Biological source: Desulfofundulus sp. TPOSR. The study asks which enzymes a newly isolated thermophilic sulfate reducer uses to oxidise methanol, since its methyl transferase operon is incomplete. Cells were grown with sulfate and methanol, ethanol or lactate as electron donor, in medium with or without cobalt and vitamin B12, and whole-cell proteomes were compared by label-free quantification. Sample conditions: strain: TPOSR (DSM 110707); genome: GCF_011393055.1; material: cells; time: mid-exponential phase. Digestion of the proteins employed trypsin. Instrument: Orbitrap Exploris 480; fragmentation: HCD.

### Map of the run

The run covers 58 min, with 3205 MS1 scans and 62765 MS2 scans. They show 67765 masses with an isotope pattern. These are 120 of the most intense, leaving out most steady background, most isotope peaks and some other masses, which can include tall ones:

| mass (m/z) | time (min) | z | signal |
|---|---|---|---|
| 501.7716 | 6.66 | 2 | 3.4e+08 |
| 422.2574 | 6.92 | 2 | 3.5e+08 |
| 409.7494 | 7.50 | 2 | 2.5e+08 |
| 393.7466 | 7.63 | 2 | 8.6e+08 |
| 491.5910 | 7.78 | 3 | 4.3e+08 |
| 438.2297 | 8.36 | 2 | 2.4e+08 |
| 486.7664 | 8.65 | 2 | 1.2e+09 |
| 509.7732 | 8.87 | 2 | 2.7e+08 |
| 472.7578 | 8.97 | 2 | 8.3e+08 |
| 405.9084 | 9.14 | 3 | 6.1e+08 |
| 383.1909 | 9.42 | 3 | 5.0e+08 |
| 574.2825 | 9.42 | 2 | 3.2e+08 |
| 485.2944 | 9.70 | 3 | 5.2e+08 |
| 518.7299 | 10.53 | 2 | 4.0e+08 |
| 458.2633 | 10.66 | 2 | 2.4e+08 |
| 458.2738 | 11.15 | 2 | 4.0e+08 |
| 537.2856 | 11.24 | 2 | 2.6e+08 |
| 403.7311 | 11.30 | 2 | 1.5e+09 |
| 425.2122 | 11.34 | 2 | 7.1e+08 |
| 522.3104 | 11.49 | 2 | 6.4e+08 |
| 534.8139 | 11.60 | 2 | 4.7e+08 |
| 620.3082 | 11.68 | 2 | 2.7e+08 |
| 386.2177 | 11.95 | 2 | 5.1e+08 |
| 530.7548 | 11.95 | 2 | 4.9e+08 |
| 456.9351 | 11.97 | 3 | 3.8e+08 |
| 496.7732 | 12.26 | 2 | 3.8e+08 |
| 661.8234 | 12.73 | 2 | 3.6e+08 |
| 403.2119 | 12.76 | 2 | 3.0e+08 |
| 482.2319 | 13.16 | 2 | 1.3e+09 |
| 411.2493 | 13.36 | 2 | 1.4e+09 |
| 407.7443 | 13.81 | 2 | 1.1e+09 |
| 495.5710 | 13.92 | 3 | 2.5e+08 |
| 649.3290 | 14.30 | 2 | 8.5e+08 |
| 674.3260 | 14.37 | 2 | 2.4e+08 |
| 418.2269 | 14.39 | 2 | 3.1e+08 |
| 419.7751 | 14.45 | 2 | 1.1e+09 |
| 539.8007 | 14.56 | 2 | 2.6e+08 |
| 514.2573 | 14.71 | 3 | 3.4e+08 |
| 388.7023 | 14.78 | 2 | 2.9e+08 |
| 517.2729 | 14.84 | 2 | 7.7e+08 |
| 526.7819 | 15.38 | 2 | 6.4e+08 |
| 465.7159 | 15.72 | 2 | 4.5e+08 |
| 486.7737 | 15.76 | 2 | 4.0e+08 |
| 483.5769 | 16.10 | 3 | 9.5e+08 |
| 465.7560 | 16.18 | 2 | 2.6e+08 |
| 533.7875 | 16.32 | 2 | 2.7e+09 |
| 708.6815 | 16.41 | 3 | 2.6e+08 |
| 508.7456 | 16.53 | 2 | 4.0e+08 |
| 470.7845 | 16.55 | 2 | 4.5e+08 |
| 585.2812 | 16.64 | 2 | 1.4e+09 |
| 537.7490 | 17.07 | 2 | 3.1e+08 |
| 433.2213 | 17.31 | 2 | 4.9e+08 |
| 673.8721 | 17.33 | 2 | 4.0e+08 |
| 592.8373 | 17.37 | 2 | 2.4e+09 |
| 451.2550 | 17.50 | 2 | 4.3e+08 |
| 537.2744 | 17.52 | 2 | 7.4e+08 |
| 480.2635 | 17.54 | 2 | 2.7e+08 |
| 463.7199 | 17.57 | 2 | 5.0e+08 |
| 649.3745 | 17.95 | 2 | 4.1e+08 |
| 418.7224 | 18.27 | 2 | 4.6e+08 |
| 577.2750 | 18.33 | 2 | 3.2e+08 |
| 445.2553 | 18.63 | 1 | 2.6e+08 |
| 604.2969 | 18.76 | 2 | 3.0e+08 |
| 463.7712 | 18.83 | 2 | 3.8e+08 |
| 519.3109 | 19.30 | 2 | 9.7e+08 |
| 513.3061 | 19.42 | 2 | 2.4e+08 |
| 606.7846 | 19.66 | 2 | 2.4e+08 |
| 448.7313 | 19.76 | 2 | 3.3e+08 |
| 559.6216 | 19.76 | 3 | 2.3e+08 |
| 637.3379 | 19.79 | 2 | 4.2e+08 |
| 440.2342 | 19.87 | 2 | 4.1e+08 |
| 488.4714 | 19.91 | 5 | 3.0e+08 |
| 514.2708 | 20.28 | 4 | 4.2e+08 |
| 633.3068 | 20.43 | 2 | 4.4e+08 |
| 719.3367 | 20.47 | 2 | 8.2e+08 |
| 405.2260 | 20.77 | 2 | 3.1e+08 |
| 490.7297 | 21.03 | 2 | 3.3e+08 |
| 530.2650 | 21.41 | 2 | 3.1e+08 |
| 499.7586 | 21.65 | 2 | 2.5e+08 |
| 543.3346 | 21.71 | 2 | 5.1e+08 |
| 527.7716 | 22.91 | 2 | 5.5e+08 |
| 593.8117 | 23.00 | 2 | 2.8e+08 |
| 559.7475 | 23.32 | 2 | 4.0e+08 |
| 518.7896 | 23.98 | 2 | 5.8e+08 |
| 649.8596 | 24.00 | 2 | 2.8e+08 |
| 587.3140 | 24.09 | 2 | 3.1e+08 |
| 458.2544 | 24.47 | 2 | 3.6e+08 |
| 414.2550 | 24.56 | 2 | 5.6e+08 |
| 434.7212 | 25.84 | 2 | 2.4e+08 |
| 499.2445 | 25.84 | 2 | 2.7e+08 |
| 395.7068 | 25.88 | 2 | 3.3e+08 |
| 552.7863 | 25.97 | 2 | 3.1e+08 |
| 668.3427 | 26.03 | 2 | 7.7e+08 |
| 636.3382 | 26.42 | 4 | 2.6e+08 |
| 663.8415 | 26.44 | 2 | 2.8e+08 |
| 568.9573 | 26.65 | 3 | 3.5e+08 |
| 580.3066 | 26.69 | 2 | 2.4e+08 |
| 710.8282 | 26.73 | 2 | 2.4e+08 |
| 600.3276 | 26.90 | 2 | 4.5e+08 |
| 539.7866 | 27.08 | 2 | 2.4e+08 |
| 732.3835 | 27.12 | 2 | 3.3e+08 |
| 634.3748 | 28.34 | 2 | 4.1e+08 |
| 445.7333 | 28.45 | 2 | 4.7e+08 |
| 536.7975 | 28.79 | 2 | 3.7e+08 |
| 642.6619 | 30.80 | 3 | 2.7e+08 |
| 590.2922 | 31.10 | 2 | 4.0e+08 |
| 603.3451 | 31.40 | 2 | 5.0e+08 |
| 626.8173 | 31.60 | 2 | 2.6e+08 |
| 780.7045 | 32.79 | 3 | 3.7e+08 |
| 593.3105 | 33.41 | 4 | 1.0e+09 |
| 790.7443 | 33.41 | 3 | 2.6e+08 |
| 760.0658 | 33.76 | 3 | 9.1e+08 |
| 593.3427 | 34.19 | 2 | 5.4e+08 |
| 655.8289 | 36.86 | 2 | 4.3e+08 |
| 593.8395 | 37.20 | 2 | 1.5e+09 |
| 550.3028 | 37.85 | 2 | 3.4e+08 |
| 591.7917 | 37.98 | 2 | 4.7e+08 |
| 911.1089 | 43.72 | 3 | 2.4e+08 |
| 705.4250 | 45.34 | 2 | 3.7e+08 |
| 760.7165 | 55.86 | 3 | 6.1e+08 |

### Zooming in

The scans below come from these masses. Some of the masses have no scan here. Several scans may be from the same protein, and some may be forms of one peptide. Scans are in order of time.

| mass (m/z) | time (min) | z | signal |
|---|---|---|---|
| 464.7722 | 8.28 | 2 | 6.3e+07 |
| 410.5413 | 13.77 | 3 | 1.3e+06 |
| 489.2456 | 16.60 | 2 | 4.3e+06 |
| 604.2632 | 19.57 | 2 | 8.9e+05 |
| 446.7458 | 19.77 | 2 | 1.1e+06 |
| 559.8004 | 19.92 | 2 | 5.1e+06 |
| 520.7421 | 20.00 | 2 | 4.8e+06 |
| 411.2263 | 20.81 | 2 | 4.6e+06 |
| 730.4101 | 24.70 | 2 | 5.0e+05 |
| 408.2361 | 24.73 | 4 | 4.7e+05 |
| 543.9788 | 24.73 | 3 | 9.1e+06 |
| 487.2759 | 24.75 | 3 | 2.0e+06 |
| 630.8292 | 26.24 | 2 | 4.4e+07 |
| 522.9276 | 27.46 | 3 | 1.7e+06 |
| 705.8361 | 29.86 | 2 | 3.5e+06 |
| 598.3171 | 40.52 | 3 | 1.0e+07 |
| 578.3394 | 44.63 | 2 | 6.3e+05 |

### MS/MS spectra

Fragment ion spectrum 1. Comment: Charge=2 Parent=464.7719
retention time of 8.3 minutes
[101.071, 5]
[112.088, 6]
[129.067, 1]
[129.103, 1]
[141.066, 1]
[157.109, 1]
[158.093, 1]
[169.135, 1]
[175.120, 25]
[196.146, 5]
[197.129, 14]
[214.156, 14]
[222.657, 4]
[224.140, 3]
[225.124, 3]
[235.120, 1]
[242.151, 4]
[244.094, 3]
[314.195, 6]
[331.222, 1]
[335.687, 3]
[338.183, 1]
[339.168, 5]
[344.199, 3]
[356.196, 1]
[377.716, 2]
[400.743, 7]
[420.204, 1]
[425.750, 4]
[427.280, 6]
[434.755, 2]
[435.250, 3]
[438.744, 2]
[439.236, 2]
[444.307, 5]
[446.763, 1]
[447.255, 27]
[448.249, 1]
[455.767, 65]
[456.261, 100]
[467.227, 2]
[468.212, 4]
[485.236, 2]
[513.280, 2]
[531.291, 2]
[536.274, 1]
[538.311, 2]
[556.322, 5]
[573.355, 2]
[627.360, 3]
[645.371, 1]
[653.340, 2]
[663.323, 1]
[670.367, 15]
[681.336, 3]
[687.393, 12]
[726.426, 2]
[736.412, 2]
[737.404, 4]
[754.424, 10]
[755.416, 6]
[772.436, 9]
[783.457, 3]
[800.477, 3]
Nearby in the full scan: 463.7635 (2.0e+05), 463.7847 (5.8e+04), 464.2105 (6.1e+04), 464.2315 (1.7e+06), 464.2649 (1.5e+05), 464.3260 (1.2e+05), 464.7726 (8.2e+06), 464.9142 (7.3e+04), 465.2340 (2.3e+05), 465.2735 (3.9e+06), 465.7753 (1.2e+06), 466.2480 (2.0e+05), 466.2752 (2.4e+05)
First choice: QLNEIRR (prob. 99%)
From: Putative pyruvate, phosphate dikinase regulatory protein (SAMN02745219_00018, A0A1M6A5T5, Desulfofundulus thermosubterraneus)
Annotated peaks:
a1 101.071
immonium R-NH3 112.088
y1-H2O 157.109
y1-NH3 158.093
y1 175.120
a2 214.156
b2-H2O 224.140
b2-NH3 225.124
b2 242.151
int NE 244.094
y2-NH3 314.195
y2 331.222
y5-NH3²⁺ 335.687
b3-H2O 338.183
b3-NH3 339.168
y5²⁺ 344.199
b3 356.196
b6²⁺ 377.716
y6²⁺ 400.743
y3-NH3 427.280
y3 444.307
prec-H2O²⁺ 455.767
prec-NH3²⁺ 456.261
b4-H2O 467.227
b4-NH3 468.212
b4 485.236
int NEIR 513.280
y4-NH3 556.322
y4 573.355
y5-NH3 670.367
y5 687.393
a6 726.426
b6-H2O 736.412
b6-NH3 737.404
b6 754.424
y6-NH3 783.457
y6 800.477

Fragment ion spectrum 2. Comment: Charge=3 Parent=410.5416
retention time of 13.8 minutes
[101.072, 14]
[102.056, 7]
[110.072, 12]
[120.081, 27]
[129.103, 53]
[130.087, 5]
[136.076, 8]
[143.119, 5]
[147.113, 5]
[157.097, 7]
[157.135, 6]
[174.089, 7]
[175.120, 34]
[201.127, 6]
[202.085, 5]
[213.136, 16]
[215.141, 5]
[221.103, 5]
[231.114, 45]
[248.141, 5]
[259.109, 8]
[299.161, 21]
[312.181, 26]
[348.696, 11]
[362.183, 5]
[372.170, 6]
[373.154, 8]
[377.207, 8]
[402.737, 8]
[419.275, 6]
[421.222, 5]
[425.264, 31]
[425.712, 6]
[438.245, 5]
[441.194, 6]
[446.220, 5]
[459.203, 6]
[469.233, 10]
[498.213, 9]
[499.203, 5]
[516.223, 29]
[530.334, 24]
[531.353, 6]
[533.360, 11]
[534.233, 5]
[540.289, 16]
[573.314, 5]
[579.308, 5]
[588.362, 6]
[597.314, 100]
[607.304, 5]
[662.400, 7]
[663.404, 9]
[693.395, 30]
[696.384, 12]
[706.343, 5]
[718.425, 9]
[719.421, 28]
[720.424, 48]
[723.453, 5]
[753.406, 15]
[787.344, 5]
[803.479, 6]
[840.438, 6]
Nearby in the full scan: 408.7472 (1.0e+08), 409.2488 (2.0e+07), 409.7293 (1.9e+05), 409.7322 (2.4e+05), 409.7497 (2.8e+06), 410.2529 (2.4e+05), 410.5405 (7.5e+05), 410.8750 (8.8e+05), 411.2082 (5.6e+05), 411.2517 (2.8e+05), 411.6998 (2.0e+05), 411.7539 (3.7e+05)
First choice: QFNSGGVDIHR (prob. 70%); or QFNSGVGDIHR (prob. 25%)
These differ by one swap of neighbours.
From: a variant or close relative of Putative pyruvate, phosphate dikinase regulatory protein (SAMN02745219_00018, A0A1M6A5T5, Desulfofundulus thermosubterraneus), if the peptide is right
Annotated peaks for the first candidate:
a1 101.072
immonium H 110.072
immonium F 120.081
y1 175.120
int SGG 202.085
y3²⁺ 213.136
a2 248.141
b2-NH3 259.109
y2 312.181
y6²⁺ 348.696
a3 362.183
b3-H2O 372.170
b3-NH3 373.154
y7²⁺ 377.207
y3 425.264
b4-H2O 459.203
y9-NH3²⁺ 469.233
b5-H2O 516.223
b5 534.233
y4 540.289
y6 696.384
y7 753.406
b8-H2O 787.344
y8 840.438

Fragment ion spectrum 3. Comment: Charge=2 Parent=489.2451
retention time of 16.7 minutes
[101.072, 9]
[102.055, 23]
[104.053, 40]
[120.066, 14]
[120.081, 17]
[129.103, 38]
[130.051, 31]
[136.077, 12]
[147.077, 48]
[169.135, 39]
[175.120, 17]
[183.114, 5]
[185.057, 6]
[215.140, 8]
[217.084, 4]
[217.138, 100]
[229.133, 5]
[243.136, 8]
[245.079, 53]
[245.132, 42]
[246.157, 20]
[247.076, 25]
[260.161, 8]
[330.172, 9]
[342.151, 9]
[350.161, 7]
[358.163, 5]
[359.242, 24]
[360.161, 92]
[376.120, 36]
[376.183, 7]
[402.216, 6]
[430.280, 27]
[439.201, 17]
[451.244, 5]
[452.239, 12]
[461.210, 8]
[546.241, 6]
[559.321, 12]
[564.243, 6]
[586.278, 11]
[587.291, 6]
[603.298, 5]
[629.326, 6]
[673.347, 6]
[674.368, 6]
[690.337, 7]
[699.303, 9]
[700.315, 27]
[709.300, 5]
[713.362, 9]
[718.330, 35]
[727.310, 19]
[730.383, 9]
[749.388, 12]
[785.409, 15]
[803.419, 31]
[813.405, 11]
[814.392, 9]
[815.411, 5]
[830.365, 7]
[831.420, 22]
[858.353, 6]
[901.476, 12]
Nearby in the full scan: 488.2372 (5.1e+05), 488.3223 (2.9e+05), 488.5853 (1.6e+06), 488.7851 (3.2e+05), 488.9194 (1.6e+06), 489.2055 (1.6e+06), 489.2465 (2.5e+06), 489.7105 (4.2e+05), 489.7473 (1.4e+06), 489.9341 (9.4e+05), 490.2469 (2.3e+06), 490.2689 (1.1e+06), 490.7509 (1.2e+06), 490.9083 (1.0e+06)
First choice: no peptide assigned

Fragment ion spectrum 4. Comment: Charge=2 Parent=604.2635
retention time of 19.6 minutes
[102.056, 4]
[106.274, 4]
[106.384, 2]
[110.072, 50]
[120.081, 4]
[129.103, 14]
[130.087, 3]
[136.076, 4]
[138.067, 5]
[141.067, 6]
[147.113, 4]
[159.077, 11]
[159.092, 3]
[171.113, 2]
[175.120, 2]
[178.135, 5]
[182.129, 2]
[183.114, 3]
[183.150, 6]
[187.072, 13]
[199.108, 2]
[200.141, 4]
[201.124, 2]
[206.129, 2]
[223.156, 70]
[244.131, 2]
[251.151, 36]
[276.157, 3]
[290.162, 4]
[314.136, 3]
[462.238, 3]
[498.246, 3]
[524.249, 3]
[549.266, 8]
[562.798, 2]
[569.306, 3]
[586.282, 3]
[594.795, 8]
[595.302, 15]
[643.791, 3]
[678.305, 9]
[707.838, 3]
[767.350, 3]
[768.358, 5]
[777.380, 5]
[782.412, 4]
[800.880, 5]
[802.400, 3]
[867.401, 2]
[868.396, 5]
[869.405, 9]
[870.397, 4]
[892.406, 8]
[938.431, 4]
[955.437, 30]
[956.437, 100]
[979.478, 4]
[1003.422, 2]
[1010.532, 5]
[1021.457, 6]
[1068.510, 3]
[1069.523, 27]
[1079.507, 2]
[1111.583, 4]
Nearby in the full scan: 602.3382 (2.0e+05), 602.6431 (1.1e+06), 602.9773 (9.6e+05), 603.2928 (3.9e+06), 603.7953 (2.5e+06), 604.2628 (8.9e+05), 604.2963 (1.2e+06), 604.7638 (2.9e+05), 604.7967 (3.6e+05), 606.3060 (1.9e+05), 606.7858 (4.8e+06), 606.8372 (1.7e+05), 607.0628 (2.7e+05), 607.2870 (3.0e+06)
First choice: GEEDVESWEK (prob. 90%)
From: DNA helicase HerA, contains HAS-barrel and ATPase domains (SAMN02745219_03189, A0A1M6LMF1, Desulfofundulus thermosubterraneus)
Annotated peaks:
immonium E 102.056
y1-H2O 129.103
y1-NH3 130.087
y1 147.113
a2 159.077
immonium W 159.092
b2 187.072
y2 276.157
y3 462.238
y4 549.266
y5 678.305
y6 777.380
y7 892.406
y8 1021.457

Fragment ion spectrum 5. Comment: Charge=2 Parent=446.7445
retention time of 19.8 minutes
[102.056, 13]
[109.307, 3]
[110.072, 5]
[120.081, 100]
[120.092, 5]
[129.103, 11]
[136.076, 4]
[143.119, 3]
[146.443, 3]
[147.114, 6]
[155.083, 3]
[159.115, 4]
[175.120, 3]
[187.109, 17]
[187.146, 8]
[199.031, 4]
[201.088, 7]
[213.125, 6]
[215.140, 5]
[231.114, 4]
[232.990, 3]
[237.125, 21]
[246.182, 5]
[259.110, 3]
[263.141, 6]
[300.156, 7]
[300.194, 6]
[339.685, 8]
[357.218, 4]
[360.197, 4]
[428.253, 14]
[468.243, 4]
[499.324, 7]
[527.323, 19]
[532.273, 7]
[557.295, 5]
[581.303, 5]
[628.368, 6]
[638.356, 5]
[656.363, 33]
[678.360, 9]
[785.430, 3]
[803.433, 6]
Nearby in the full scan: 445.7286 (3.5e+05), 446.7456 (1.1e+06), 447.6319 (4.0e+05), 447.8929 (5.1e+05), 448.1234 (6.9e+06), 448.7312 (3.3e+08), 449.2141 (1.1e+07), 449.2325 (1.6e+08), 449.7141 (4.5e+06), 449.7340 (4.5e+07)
First choice: KVEAVEFA (prob. 98%)
From: Putative pyruvate, phosphate dikinase regulatory protein (SAMN02745219_00018, A0A1M6A5T5, Desulfofundulus thermosubterraneus)
Annotated peaks:
immonium E 102.056
immonium F 120.081
int EA 201.088
y2 237.125
int VEA 300.156
b3 357.218
b4 428.253
a5 499.324
b5 527.323
a6 628.368
b6-H2O 638.356
b6 656.363
b7-H2O 785.430
b7 803.433

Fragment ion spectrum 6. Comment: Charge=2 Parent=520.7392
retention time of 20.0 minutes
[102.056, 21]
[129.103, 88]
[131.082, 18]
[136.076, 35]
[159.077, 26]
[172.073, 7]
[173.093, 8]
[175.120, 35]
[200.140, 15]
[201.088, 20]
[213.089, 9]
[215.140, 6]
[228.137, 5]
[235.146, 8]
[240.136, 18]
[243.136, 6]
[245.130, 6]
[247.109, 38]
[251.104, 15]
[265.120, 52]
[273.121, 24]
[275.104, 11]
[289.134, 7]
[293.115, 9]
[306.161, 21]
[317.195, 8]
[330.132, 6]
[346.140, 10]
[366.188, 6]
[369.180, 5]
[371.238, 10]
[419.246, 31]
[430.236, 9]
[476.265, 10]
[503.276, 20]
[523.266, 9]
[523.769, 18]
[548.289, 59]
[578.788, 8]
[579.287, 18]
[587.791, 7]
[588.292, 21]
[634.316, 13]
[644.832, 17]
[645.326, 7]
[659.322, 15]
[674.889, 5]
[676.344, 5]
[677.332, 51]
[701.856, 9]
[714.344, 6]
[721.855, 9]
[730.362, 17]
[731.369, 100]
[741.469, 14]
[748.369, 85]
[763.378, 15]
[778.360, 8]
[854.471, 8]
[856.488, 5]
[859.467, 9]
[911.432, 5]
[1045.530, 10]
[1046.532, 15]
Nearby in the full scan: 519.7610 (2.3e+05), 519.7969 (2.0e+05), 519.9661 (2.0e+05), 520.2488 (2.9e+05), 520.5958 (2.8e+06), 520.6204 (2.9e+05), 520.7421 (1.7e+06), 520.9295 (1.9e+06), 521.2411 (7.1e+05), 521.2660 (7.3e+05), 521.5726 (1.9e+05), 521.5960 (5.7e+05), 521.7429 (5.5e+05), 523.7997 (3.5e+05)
First choice: EYAEEIMR (prob. 90%)
From: Putative pyruvate, phosphate dikinase regulatory protein (SAMN02745219_00018, A0A1M6A5T5, Desulfofundulus thermosubterraneus)
Annotated peaks:
a1 102.056
immonium Y 136.076
y1 175.120
a2 265.120
b2-H2O 275.104
y2-NH3 289.134
b2 293.115
y2 306.161
int AEE 330.132
b3-H2O 346.140
y3 419.246
y4 548.289
y5-H2O 659.322
y5 677.332
y6-H2O 730.362
y6 748.369
y7 911.432

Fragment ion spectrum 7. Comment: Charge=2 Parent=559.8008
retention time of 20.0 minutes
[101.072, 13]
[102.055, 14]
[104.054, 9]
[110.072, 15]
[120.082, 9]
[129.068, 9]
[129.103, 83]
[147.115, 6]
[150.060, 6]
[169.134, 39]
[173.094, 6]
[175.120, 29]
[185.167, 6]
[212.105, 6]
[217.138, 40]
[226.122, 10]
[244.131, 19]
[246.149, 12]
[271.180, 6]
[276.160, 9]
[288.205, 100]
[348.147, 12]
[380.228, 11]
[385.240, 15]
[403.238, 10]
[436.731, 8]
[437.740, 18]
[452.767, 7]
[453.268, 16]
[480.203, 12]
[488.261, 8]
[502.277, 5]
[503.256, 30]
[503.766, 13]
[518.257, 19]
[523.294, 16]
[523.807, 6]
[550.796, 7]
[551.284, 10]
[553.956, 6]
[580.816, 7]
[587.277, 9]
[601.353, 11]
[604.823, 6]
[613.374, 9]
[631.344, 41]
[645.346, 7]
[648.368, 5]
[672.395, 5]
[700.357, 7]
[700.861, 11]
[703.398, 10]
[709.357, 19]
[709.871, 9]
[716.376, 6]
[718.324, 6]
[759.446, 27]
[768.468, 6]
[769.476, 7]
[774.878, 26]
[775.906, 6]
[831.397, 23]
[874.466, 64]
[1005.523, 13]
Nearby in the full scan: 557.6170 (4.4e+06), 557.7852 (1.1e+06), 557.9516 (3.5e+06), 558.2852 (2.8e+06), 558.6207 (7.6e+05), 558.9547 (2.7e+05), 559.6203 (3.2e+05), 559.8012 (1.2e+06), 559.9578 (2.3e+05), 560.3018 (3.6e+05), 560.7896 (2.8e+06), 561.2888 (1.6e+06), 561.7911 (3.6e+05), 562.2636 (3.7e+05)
First choice: LMDKLDDIR (prob. 99%)
From: DNA helicase HerA, contains HAS-barrel and ATPase domains (SAMN02745219_03189, A0A1M6LMF1, Desulfofundulus thermosubterraneus)
Annotated peaks:
immonium M 104.054
y1 175.120
a2 217.138
int DK 244.131
y2-NH3 271.180
y2 288.205
y6²⁺ 380.228
y3 403.238
y7²⁺ 437.740
b4 488.261
y8²⁺ 503.256
y4 518.257
prec-H2O²⁺ 550.796
prec-NH3²⁺ 551.284
b5 601.353
y5 631.344
b6 716.376
y6 759.446
b7 831.397
y7 874.466
y8 1005.523

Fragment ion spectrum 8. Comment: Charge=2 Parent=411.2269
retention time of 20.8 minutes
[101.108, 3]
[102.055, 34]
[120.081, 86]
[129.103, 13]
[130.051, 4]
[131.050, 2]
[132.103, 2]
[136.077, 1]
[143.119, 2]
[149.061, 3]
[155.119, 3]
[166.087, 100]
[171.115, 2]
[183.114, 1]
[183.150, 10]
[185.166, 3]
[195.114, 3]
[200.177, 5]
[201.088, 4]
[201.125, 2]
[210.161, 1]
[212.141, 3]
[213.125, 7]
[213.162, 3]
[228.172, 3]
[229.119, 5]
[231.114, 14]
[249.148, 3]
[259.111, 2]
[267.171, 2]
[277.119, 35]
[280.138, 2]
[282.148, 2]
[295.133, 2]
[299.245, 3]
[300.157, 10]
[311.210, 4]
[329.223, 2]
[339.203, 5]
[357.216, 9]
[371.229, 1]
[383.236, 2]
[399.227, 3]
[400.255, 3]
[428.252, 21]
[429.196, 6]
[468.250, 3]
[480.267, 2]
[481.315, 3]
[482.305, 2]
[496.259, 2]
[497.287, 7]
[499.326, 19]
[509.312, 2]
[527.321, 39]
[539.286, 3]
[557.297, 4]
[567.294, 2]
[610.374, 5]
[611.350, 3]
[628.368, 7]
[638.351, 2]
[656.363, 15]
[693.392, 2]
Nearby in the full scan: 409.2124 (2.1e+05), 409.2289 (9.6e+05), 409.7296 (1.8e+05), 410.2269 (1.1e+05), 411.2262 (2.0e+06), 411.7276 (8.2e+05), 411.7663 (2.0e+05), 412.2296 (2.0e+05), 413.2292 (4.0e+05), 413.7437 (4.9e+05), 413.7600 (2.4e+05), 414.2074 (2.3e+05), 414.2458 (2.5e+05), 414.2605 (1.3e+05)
Compared with scan 5, the neutral mass is about 71.04 Da lighter. Recurring here: scan 5's b3, b4, b5 and b6. Moved by the same mass: scan 5's y2 to 166.087 (y1 here).
First choice: KVEAVEF (prob. 95%)
From: Putative pyruvate, phosphate dikinase regulatory protein (SAMN02745219_00018, A0A1M6A5T5, Desulfofundulus thermosubterraneus)
Annotated peaks:
a1 101.108
immonium E 102.055
immonium F 120.081
int AV-CO 143.119
y1 166.087
int AV 171.115
a2 200.177
int EA 201.088
int VE-CO 201.125
b2-H2O 210.161
b2 228.172
int VE 229.119
y2-H2O 277.119
int VEA-H2O 282.148
y2 295.133
int VEA 300.157
a3 329.223
b3-H2O 339.203
b3 357.216
int VEAV 399.227
a4 400.255
b4 428.252
a5 499.326
b5-H2O 509.312
b5 527.321
a6 628.368
b6-H2O 638.351
b6 656.363

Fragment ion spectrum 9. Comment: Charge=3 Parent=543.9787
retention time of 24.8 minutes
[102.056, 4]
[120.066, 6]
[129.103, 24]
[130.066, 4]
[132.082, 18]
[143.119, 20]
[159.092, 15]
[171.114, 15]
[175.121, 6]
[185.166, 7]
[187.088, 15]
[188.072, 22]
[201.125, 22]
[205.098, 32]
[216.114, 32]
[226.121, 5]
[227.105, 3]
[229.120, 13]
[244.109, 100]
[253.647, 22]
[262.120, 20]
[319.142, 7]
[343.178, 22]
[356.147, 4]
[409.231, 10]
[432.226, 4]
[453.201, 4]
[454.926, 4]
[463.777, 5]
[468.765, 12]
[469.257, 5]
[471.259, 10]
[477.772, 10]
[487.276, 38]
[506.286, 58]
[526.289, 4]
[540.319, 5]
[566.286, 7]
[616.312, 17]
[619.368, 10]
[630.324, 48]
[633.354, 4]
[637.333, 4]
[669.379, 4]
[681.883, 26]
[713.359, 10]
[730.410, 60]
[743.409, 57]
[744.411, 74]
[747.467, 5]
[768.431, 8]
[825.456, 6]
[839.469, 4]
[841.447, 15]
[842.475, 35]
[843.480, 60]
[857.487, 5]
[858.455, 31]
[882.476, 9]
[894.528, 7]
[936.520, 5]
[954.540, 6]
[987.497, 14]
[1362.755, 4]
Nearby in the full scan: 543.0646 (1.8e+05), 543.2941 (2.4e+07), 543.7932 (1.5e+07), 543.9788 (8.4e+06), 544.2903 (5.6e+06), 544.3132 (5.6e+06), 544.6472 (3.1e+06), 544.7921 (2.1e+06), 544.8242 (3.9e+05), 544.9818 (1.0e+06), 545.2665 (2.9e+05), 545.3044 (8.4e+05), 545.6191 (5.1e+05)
First choice: VAPPEEIFKLPPHR (prob. 99%)
From: Putative pyruvate, phosphate dikinase regulatory protein (SAMN02745219_00018, A0A1M6A5T5, Desulfofundulus thermosubterraneus)
Annotated peaks:
immonium E 102.056
a2 143.119
b2 171.114
y1 175.121
y4²⁺ 253.647
int PEE 356.147
y3 409.231
int PPEE 453.201
y11³⁺ 454.926
y12³⁺ 487.276
y4 506.286
int PPEEI 566.286
y5 619.368
y10²⁺ 633.354
y11²⁺ 681.883
y12²⁺ 730.410
y6 747.467
y7 894.528
y11 1362.755

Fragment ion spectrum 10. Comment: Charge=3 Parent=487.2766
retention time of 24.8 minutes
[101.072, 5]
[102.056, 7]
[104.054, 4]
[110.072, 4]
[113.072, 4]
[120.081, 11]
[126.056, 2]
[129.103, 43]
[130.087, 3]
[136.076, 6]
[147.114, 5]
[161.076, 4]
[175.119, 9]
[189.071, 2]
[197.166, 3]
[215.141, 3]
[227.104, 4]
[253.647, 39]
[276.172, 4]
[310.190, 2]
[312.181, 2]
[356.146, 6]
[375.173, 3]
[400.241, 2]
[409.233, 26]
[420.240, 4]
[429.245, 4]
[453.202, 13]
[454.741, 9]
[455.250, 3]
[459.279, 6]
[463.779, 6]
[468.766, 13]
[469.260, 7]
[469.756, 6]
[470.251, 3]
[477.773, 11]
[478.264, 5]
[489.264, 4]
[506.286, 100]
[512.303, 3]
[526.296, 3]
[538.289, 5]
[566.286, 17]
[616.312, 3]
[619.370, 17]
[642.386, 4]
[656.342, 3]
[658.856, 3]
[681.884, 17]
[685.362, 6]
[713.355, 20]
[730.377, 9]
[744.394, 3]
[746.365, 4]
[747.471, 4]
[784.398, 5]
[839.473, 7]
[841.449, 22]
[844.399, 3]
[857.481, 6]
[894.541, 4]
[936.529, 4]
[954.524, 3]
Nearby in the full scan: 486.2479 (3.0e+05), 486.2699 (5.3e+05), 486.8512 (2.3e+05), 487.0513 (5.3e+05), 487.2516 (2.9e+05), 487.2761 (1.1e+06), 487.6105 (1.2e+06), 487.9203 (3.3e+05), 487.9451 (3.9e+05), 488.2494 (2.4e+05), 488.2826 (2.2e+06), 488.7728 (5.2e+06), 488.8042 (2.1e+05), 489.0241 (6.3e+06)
Compared with scan 9, this peptide measures about 170.11 Da lighter. The two peak together, so the shorter may have broken off the longer in the ion source. The peaks in common include that scan's y1, y3, y4, y4²⁺, y5, y6, y7 and y11²⁺.
First choice: PPEEIFKLPPHR (prob. 99%)
From: Putative pyruvate, phosphate dikinase regulatory protein (SAMN02745219_00018, A0A1M6A5T5, Desulfofundulus thermosubterraneus)
Annotated peaks:
immonium E 102.056
immonium H 110.072
immonium F 120.081
y1 175.119
int PE 227.104
y4²⁺ 253.647
int FK 276.172
y5²⁺ 310.190
y2 312.181
int PEE 356.146
y3 409.233
b4 453.202
b8-H2O²⁺ 468.766
b8-NH3²⁺ 469.260
b8²⁺ 477.773
y4-NH3 489.264
y4 506.286
b9²⁺ 526.296
a5 538.289
b5 566.286
y5 619.370
y11²⁺ 681.884
a6 685.362
b6 713.355
int PEEIFK 744.394
y6 747.471
b7 841.449
y7 894.541
b8-H2O 936.529
b8 954.524

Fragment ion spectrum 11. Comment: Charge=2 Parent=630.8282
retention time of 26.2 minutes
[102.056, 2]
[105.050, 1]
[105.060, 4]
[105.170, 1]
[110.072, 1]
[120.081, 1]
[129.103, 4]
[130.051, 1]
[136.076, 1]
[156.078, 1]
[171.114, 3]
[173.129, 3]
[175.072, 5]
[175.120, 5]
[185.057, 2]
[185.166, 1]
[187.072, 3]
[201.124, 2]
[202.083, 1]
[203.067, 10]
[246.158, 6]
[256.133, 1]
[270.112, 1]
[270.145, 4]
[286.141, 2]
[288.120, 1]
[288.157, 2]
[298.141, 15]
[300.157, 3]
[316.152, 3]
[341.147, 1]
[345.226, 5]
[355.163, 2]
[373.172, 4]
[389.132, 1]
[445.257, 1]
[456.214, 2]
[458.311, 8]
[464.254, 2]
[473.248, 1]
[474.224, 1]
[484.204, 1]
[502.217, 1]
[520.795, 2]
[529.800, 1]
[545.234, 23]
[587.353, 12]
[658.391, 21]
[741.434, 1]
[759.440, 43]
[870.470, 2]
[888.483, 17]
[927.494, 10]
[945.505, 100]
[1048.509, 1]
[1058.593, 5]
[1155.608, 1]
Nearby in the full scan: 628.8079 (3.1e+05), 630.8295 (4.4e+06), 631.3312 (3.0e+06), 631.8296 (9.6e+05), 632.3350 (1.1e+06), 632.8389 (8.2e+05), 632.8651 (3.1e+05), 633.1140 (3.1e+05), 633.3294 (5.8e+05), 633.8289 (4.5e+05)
First choice: DSIGETAELVAR (prob. 99%)
From: Putative pyruvate, phosphate dikinase regulatory protein (SAMN02745219_00018, A0A1M6A5T5, Desulfofundulus thermosubterraneus)
Annotated peaks:
immonium E 102.056
int IG 171.114
int SI-CO 173.129
a2 175.072
y1 175.120
b2-H2O 185.057
int GE 187.072
int SI 201.124
b2 203.067
y2 246.158
int GET-H2O 270.112
int GET 288.120
a3 288.157
b3-H2O 298.141
int IGE 300.157
b3 316.152
y3 345.226
b4-H2O 355.163
b4 373.172
y4 458.311
y9-H2O²⁺ 464.254
a5 474.224
b5-H2O 484.204
b5 502.217
y10-H2O²⁺ 520.795
y10²⁺ 529.800
y5 587.353
y6 658.391
y7-H2O 741.434
y7 759.440
y8-H2O 870.470
y8 888.483
y9-H2O 927.494
y9 945.505
y10 1058.593

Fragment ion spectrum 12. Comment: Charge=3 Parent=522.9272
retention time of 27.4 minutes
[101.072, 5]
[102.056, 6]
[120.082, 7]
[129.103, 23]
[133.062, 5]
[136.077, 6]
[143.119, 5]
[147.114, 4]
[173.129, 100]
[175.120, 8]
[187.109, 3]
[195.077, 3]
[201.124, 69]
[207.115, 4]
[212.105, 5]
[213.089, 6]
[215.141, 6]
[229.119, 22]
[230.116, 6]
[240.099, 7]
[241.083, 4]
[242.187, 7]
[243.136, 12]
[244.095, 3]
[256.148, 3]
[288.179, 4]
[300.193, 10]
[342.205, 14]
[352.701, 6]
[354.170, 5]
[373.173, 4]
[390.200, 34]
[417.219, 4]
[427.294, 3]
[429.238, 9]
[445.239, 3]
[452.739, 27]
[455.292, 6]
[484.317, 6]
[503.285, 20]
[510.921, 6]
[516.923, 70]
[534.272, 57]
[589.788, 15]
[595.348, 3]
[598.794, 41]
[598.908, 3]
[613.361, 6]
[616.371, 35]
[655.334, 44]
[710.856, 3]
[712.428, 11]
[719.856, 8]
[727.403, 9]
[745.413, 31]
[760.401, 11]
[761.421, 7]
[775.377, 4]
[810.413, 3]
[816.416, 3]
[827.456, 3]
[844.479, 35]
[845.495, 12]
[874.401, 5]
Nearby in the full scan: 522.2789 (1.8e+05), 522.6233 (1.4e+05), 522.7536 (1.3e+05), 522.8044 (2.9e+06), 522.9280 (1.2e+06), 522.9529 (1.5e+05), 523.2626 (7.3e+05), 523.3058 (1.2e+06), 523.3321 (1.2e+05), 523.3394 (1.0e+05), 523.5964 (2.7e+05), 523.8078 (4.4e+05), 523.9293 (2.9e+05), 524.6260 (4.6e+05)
First choice: QELEYAEEIMRR (prob. 99%)
From: Putative pyruvate, phosphate dikinase regulatory protein (SAMN02745219_00018, A0A1M6A5T5, Desulfofundulus thermosubterraneus)
Annotated peaks:
a1 101.072
immonium E 102.056
immonium Y 136.077
y1 175.120
a2 230.116
b2-H2O 240.099
b2-NH3 241.083
y4²⁺ 288.179
y5²⁺ 352.701
b3-NH3 354.170
y6²⁺ 417.219
y3-NH3 445.239
y7²⁺ 452.739
prec-H2O³⁺ 516.923
y8²⁺ 534.272
y9-H2O²⁺ 589.788
y9²⁺ 598.794
y10²⁺ 655.334
y11-H2O²⁺ 710.856
y11²⁺ 719.856
y6-NH3 816.416

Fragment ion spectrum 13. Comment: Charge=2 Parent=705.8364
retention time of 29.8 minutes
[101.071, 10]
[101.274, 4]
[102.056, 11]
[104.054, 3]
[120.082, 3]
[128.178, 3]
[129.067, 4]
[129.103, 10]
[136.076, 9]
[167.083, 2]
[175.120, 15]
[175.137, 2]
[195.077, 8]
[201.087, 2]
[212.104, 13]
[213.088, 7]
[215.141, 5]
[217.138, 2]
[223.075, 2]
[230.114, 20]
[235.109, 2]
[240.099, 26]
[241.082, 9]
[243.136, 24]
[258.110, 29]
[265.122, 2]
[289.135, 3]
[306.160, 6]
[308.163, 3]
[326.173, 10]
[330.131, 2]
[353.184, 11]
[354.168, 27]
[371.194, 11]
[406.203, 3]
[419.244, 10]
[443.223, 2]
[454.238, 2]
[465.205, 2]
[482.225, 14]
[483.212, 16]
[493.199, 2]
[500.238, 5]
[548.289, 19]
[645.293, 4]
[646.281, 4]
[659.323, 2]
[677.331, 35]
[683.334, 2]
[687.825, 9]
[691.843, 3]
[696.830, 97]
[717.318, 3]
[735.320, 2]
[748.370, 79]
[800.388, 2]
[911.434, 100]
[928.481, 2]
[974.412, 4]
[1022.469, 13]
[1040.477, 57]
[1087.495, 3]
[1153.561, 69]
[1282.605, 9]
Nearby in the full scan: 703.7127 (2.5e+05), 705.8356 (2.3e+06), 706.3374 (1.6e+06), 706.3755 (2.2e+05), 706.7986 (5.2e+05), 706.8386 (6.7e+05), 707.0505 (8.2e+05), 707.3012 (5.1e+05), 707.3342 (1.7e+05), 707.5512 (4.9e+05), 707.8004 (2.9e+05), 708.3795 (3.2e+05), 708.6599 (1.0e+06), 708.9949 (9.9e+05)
Compared with scan 6, this peptide measures about 370.19 Da heavier. The peaks in common include that scan's y1, y2, y3, y4, y5, y6 and y7.
First choice: QELEYAEEIMR (prob. 99%)
From: Putative pyruvate, phosphate dikinase regulatory protein (SAMN02745219_00018, A0A1M6A5T5, Desulfofundulus thermosubterraneus)
Annotated peaks:
a1 101.071
immonium E 102.056
immonium M 104.054
immonium Y 136.076
y1 175.120
int AE 201.087
int EL-CO 215.141
a2 230.114
int YA 235.109
b2-H2O 240.099
b2-NH3 241.082
int EL 243.136
b2 258.110
y2-NH3 289.135
y2 306.160
int AEE 330.131
b3-H2O 353.184
b3-NH3 354.168
b3 371.194
y3 419.244
b4-H2O 482.225
b4-NH3 483.212
int EYAE 493.199
b4 500.238
y4 548.289
b5-H2O 645.293
b5-NH3 646.281
y5-H2O 659.323
y5 677.331
prec-H2O²⁺ 696.830
b6-NH3 717.318
y6 748.370
y7 911.434
b8-H2O 974.412
y8-H2O 1022.469
y8 1040.477
b9-H2O 1087.495
y9 1153.561
y10 1282.605

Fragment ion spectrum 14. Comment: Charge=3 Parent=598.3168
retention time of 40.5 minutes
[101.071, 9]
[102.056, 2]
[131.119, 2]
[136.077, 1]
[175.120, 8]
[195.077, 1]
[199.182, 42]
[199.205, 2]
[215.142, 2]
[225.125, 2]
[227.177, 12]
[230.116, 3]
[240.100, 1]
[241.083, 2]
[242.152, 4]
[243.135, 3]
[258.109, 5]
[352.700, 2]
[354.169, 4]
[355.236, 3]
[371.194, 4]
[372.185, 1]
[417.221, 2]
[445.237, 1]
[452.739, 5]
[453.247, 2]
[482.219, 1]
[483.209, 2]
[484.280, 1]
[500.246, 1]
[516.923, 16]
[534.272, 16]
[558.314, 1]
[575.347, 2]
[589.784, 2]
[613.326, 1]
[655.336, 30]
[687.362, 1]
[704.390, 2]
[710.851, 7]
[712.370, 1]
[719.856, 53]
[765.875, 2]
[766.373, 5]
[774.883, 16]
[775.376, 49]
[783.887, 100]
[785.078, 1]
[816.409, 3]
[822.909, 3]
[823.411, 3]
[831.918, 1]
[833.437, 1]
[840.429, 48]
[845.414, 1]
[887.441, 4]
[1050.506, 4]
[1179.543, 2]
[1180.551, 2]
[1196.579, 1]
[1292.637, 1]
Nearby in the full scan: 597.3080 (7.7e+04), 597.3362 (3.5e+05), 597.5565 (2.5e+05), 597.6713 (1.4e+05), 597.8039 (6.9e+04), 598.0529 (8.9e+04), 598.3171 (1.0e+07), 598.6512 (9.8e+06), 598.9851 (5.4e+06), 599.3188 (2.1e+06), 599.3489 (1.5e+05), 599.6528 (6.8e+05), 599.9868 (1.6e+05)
Relative to scan 12, this peptide measures about 226.17 Da heavier. Recurring here: scan 12's y1, y5²⁺, y6²⁺, y7²⁺, y8²⁺, y10²⁺ and y11²⁺.
First choice: ILQELEYAEEIMRR (prob. 99%)
From: Putative pyruvate, phosphate dikinase regulatory protein (SAMN02745219_00018, A0A1M6A5T5, Desulfofundulus thermosubterraneus)
Annotated peaks:
immonium Q 101.071
immonium E 102.056
immonium Y 136.077
y1 175.120
a2 199.182
int EL-CO 215.142
int EL-H2O 225.125
b2 227.177
int QE-CO 230.116
int QE-H2O 240.100
int LQ 242.152
int EL 243.135
int QE 258.109
y5²⁺ 352.700
b3 355.236
int LQE 371.194
y6²⁺ 417.221
y3-NH3 445.237
y7²⁺ 452.739
b4 484.280
y8²⁺ 534.272
y4 575.347
y9-H2O²⁺ 589.784
y10²⁺ 655.336
y5-NH3 687.362
y5 704.390
y11-H2O²⁺ 710.851
y11²⁺ 719.856
y12-H2O²⁺ 774.883
y12-NH3²⁺ 775.376
y12²⁺ 783.887
y6-NH3 816.409
y13-NH3²⁺ 831.918
y6 833.437
y13²⁺ 840.429
y7-NH3 887.441
y8-NH3 1050.506
y9-NH3 1179.543
y9-NH3+i 1180.551
y9 1196.579
y10-NH3 1292.637

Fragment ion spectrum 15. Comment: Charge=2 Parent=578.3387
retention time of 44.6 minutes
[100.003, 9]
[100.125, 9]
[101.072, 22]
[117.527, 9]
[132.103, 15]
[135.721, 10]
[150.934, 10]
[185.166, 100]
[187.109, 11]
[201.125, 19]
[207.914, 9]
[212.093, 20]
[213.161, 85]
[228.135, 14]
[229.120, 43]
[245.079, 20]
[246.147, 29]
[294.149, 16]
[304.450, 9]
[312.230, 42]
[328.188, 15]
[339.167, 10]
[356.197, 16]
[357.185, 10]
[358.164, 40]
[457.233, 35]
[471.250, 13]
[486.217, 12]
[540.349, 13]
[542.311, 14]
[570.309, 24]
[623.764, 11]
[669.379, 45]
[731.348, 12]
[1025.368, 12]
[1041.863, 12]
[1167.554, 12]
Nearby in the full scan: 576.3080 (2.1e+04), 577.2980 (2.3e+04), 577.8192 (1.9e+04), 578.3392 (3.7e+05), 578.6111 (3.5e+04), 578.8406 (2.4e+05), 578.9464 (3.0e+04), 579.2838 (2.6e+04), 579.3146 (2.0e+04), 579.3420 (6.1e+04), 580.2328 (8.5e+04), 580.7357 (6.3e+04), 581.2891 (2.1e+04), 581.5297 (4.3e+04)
First choice: VIVLDEIQNL (prob. 99%)
From: DNA helicase HerA, contains HAS-barrel and ATPase domains (SAMN02745219_03189, A0A1M6LMF1, Desulfofundulus thermosubterraneus)
Annotated peaks:
immonium Q 101.072
y1 132.103
a2 185.166
b2 213.161
y2-H2O 228.135
y2-NH3 229.120
int DE 245.079
y2 246.147
b3 312.230
int VLD 328.188
y3-H2O 356.197
y3-NH3 357.185
int LDE 358.164
int VLDE 457.233
int LDEI 471.250
b5 540.349
b6 669.379
y6 731.348

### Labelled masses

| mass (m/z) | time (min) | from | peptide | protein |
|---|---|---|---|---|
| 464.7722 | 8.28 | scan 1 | QLNEIRR | Putative pyruvate, phosphate dikinase regulatory protein (A0A1M6A5T5) |
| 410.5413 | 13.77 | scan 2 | QFNSGGVDIHR (uncertain) | a variant or close relative of Putative pyruvate, phosphate dikinase regulatory protein (A0A1M6A5T5), if the peptide is right |
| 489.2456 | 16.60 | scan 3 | unknown | - |
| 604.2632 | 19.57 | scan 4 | GEEDVESWEK | DNA helicase HerA, contains HAS-barrel and ATPase domains (A0A1M6LMF1) |
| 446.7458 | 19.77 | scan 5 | KVEAVEFA | Putative pyruvate, phosphate dikinase regulatory protein (A0A1M6A5T5) |
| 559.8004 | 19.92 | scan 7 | LMDKLDDIR | DNA helicase HerA, contains HAS-barrel and ATPase domains (A0A1M6LMF1) |
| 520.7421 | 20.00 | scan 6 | EYAEEIMR | Putative pyruvate, phosphate dikinase regulatory protein (A0A1M6A5T5) |
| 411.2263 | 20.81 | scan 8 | KVEAVEF | Putative pyruvate, phosphate dikinase regulatory protein (A0A1M6A5T5) |
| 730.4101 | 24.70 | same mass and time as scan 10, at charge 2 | PPEEIFKLPPHR | Putative pyruvate, phosphate dikinase regulatory protein (A0A1M6A5T5) |
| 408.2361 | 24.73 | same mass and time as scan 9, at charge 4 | VAPPEEIFKLPPHR | Putative pyruvate, phosphate dikinase regulatory protein (A0A1M6A5T5) |
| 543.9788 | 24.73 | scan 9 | VAPPEEIFKLPPHR | Putative pyruvate, phosphate dikinase regulatory protein (A0A1M6A5T5) |
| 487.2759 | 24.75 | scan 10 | PPEEIFKLPPHR | Putative pyruvate, phosphate dikinase regulatory protein (A0A1M6A5T5) |
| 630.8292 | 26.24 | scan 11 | DSIGETAELVAR | Putative pyruvate, phosphate dikinase regulatory protein (A0A1M6A5T5) |
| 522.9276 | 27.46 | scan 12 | QELEYAEEIMRR | Putative pyruvate, phosphate dikinase regulatory protein (A0A1M6A5T5) |
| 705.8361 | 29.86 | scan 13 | QELEYAEEIMR | Putative pyruvate, phosphate dikinase regulatory protein (A0A1M6A5T5) |
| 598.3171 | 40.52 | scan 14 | ILQELEYAEEIMRR | Putative pyruvate, phosphate dikinase regulatory protein (A0A1M6A5T5) |
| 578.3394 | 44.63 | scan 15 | VIVLDEIQNL | DNA helicase HerA, contains HAS-barrel and ATPase domains (A0A1M6LMF1) |

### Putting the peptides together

- Scans 1, 5, 6, 8, 9, 10, 11, 12, 13 and 14: 10 peptides of Putative pyruvate, phosphate dikinase regulatory protein (SAMN02745219_00018, A0A1M6A5T5, Desulfofundulus thermosubterraneus). These scans cover residues 29-40, 139-146, 196-209, 219-225 and 245-258 of its 290 residues. Scan 2 may belong here too.
- Scans 4, 7 and 15: 3 peptides of DNA helicase HerA, contains HAS-barrel and ATPase domains (SAMN02745219_03189, A0A1M6LMF1, Desulfofundulus thermosubterraneus). These scans cover residues 172-180, 207-216 and 264-273 of its 390 residues.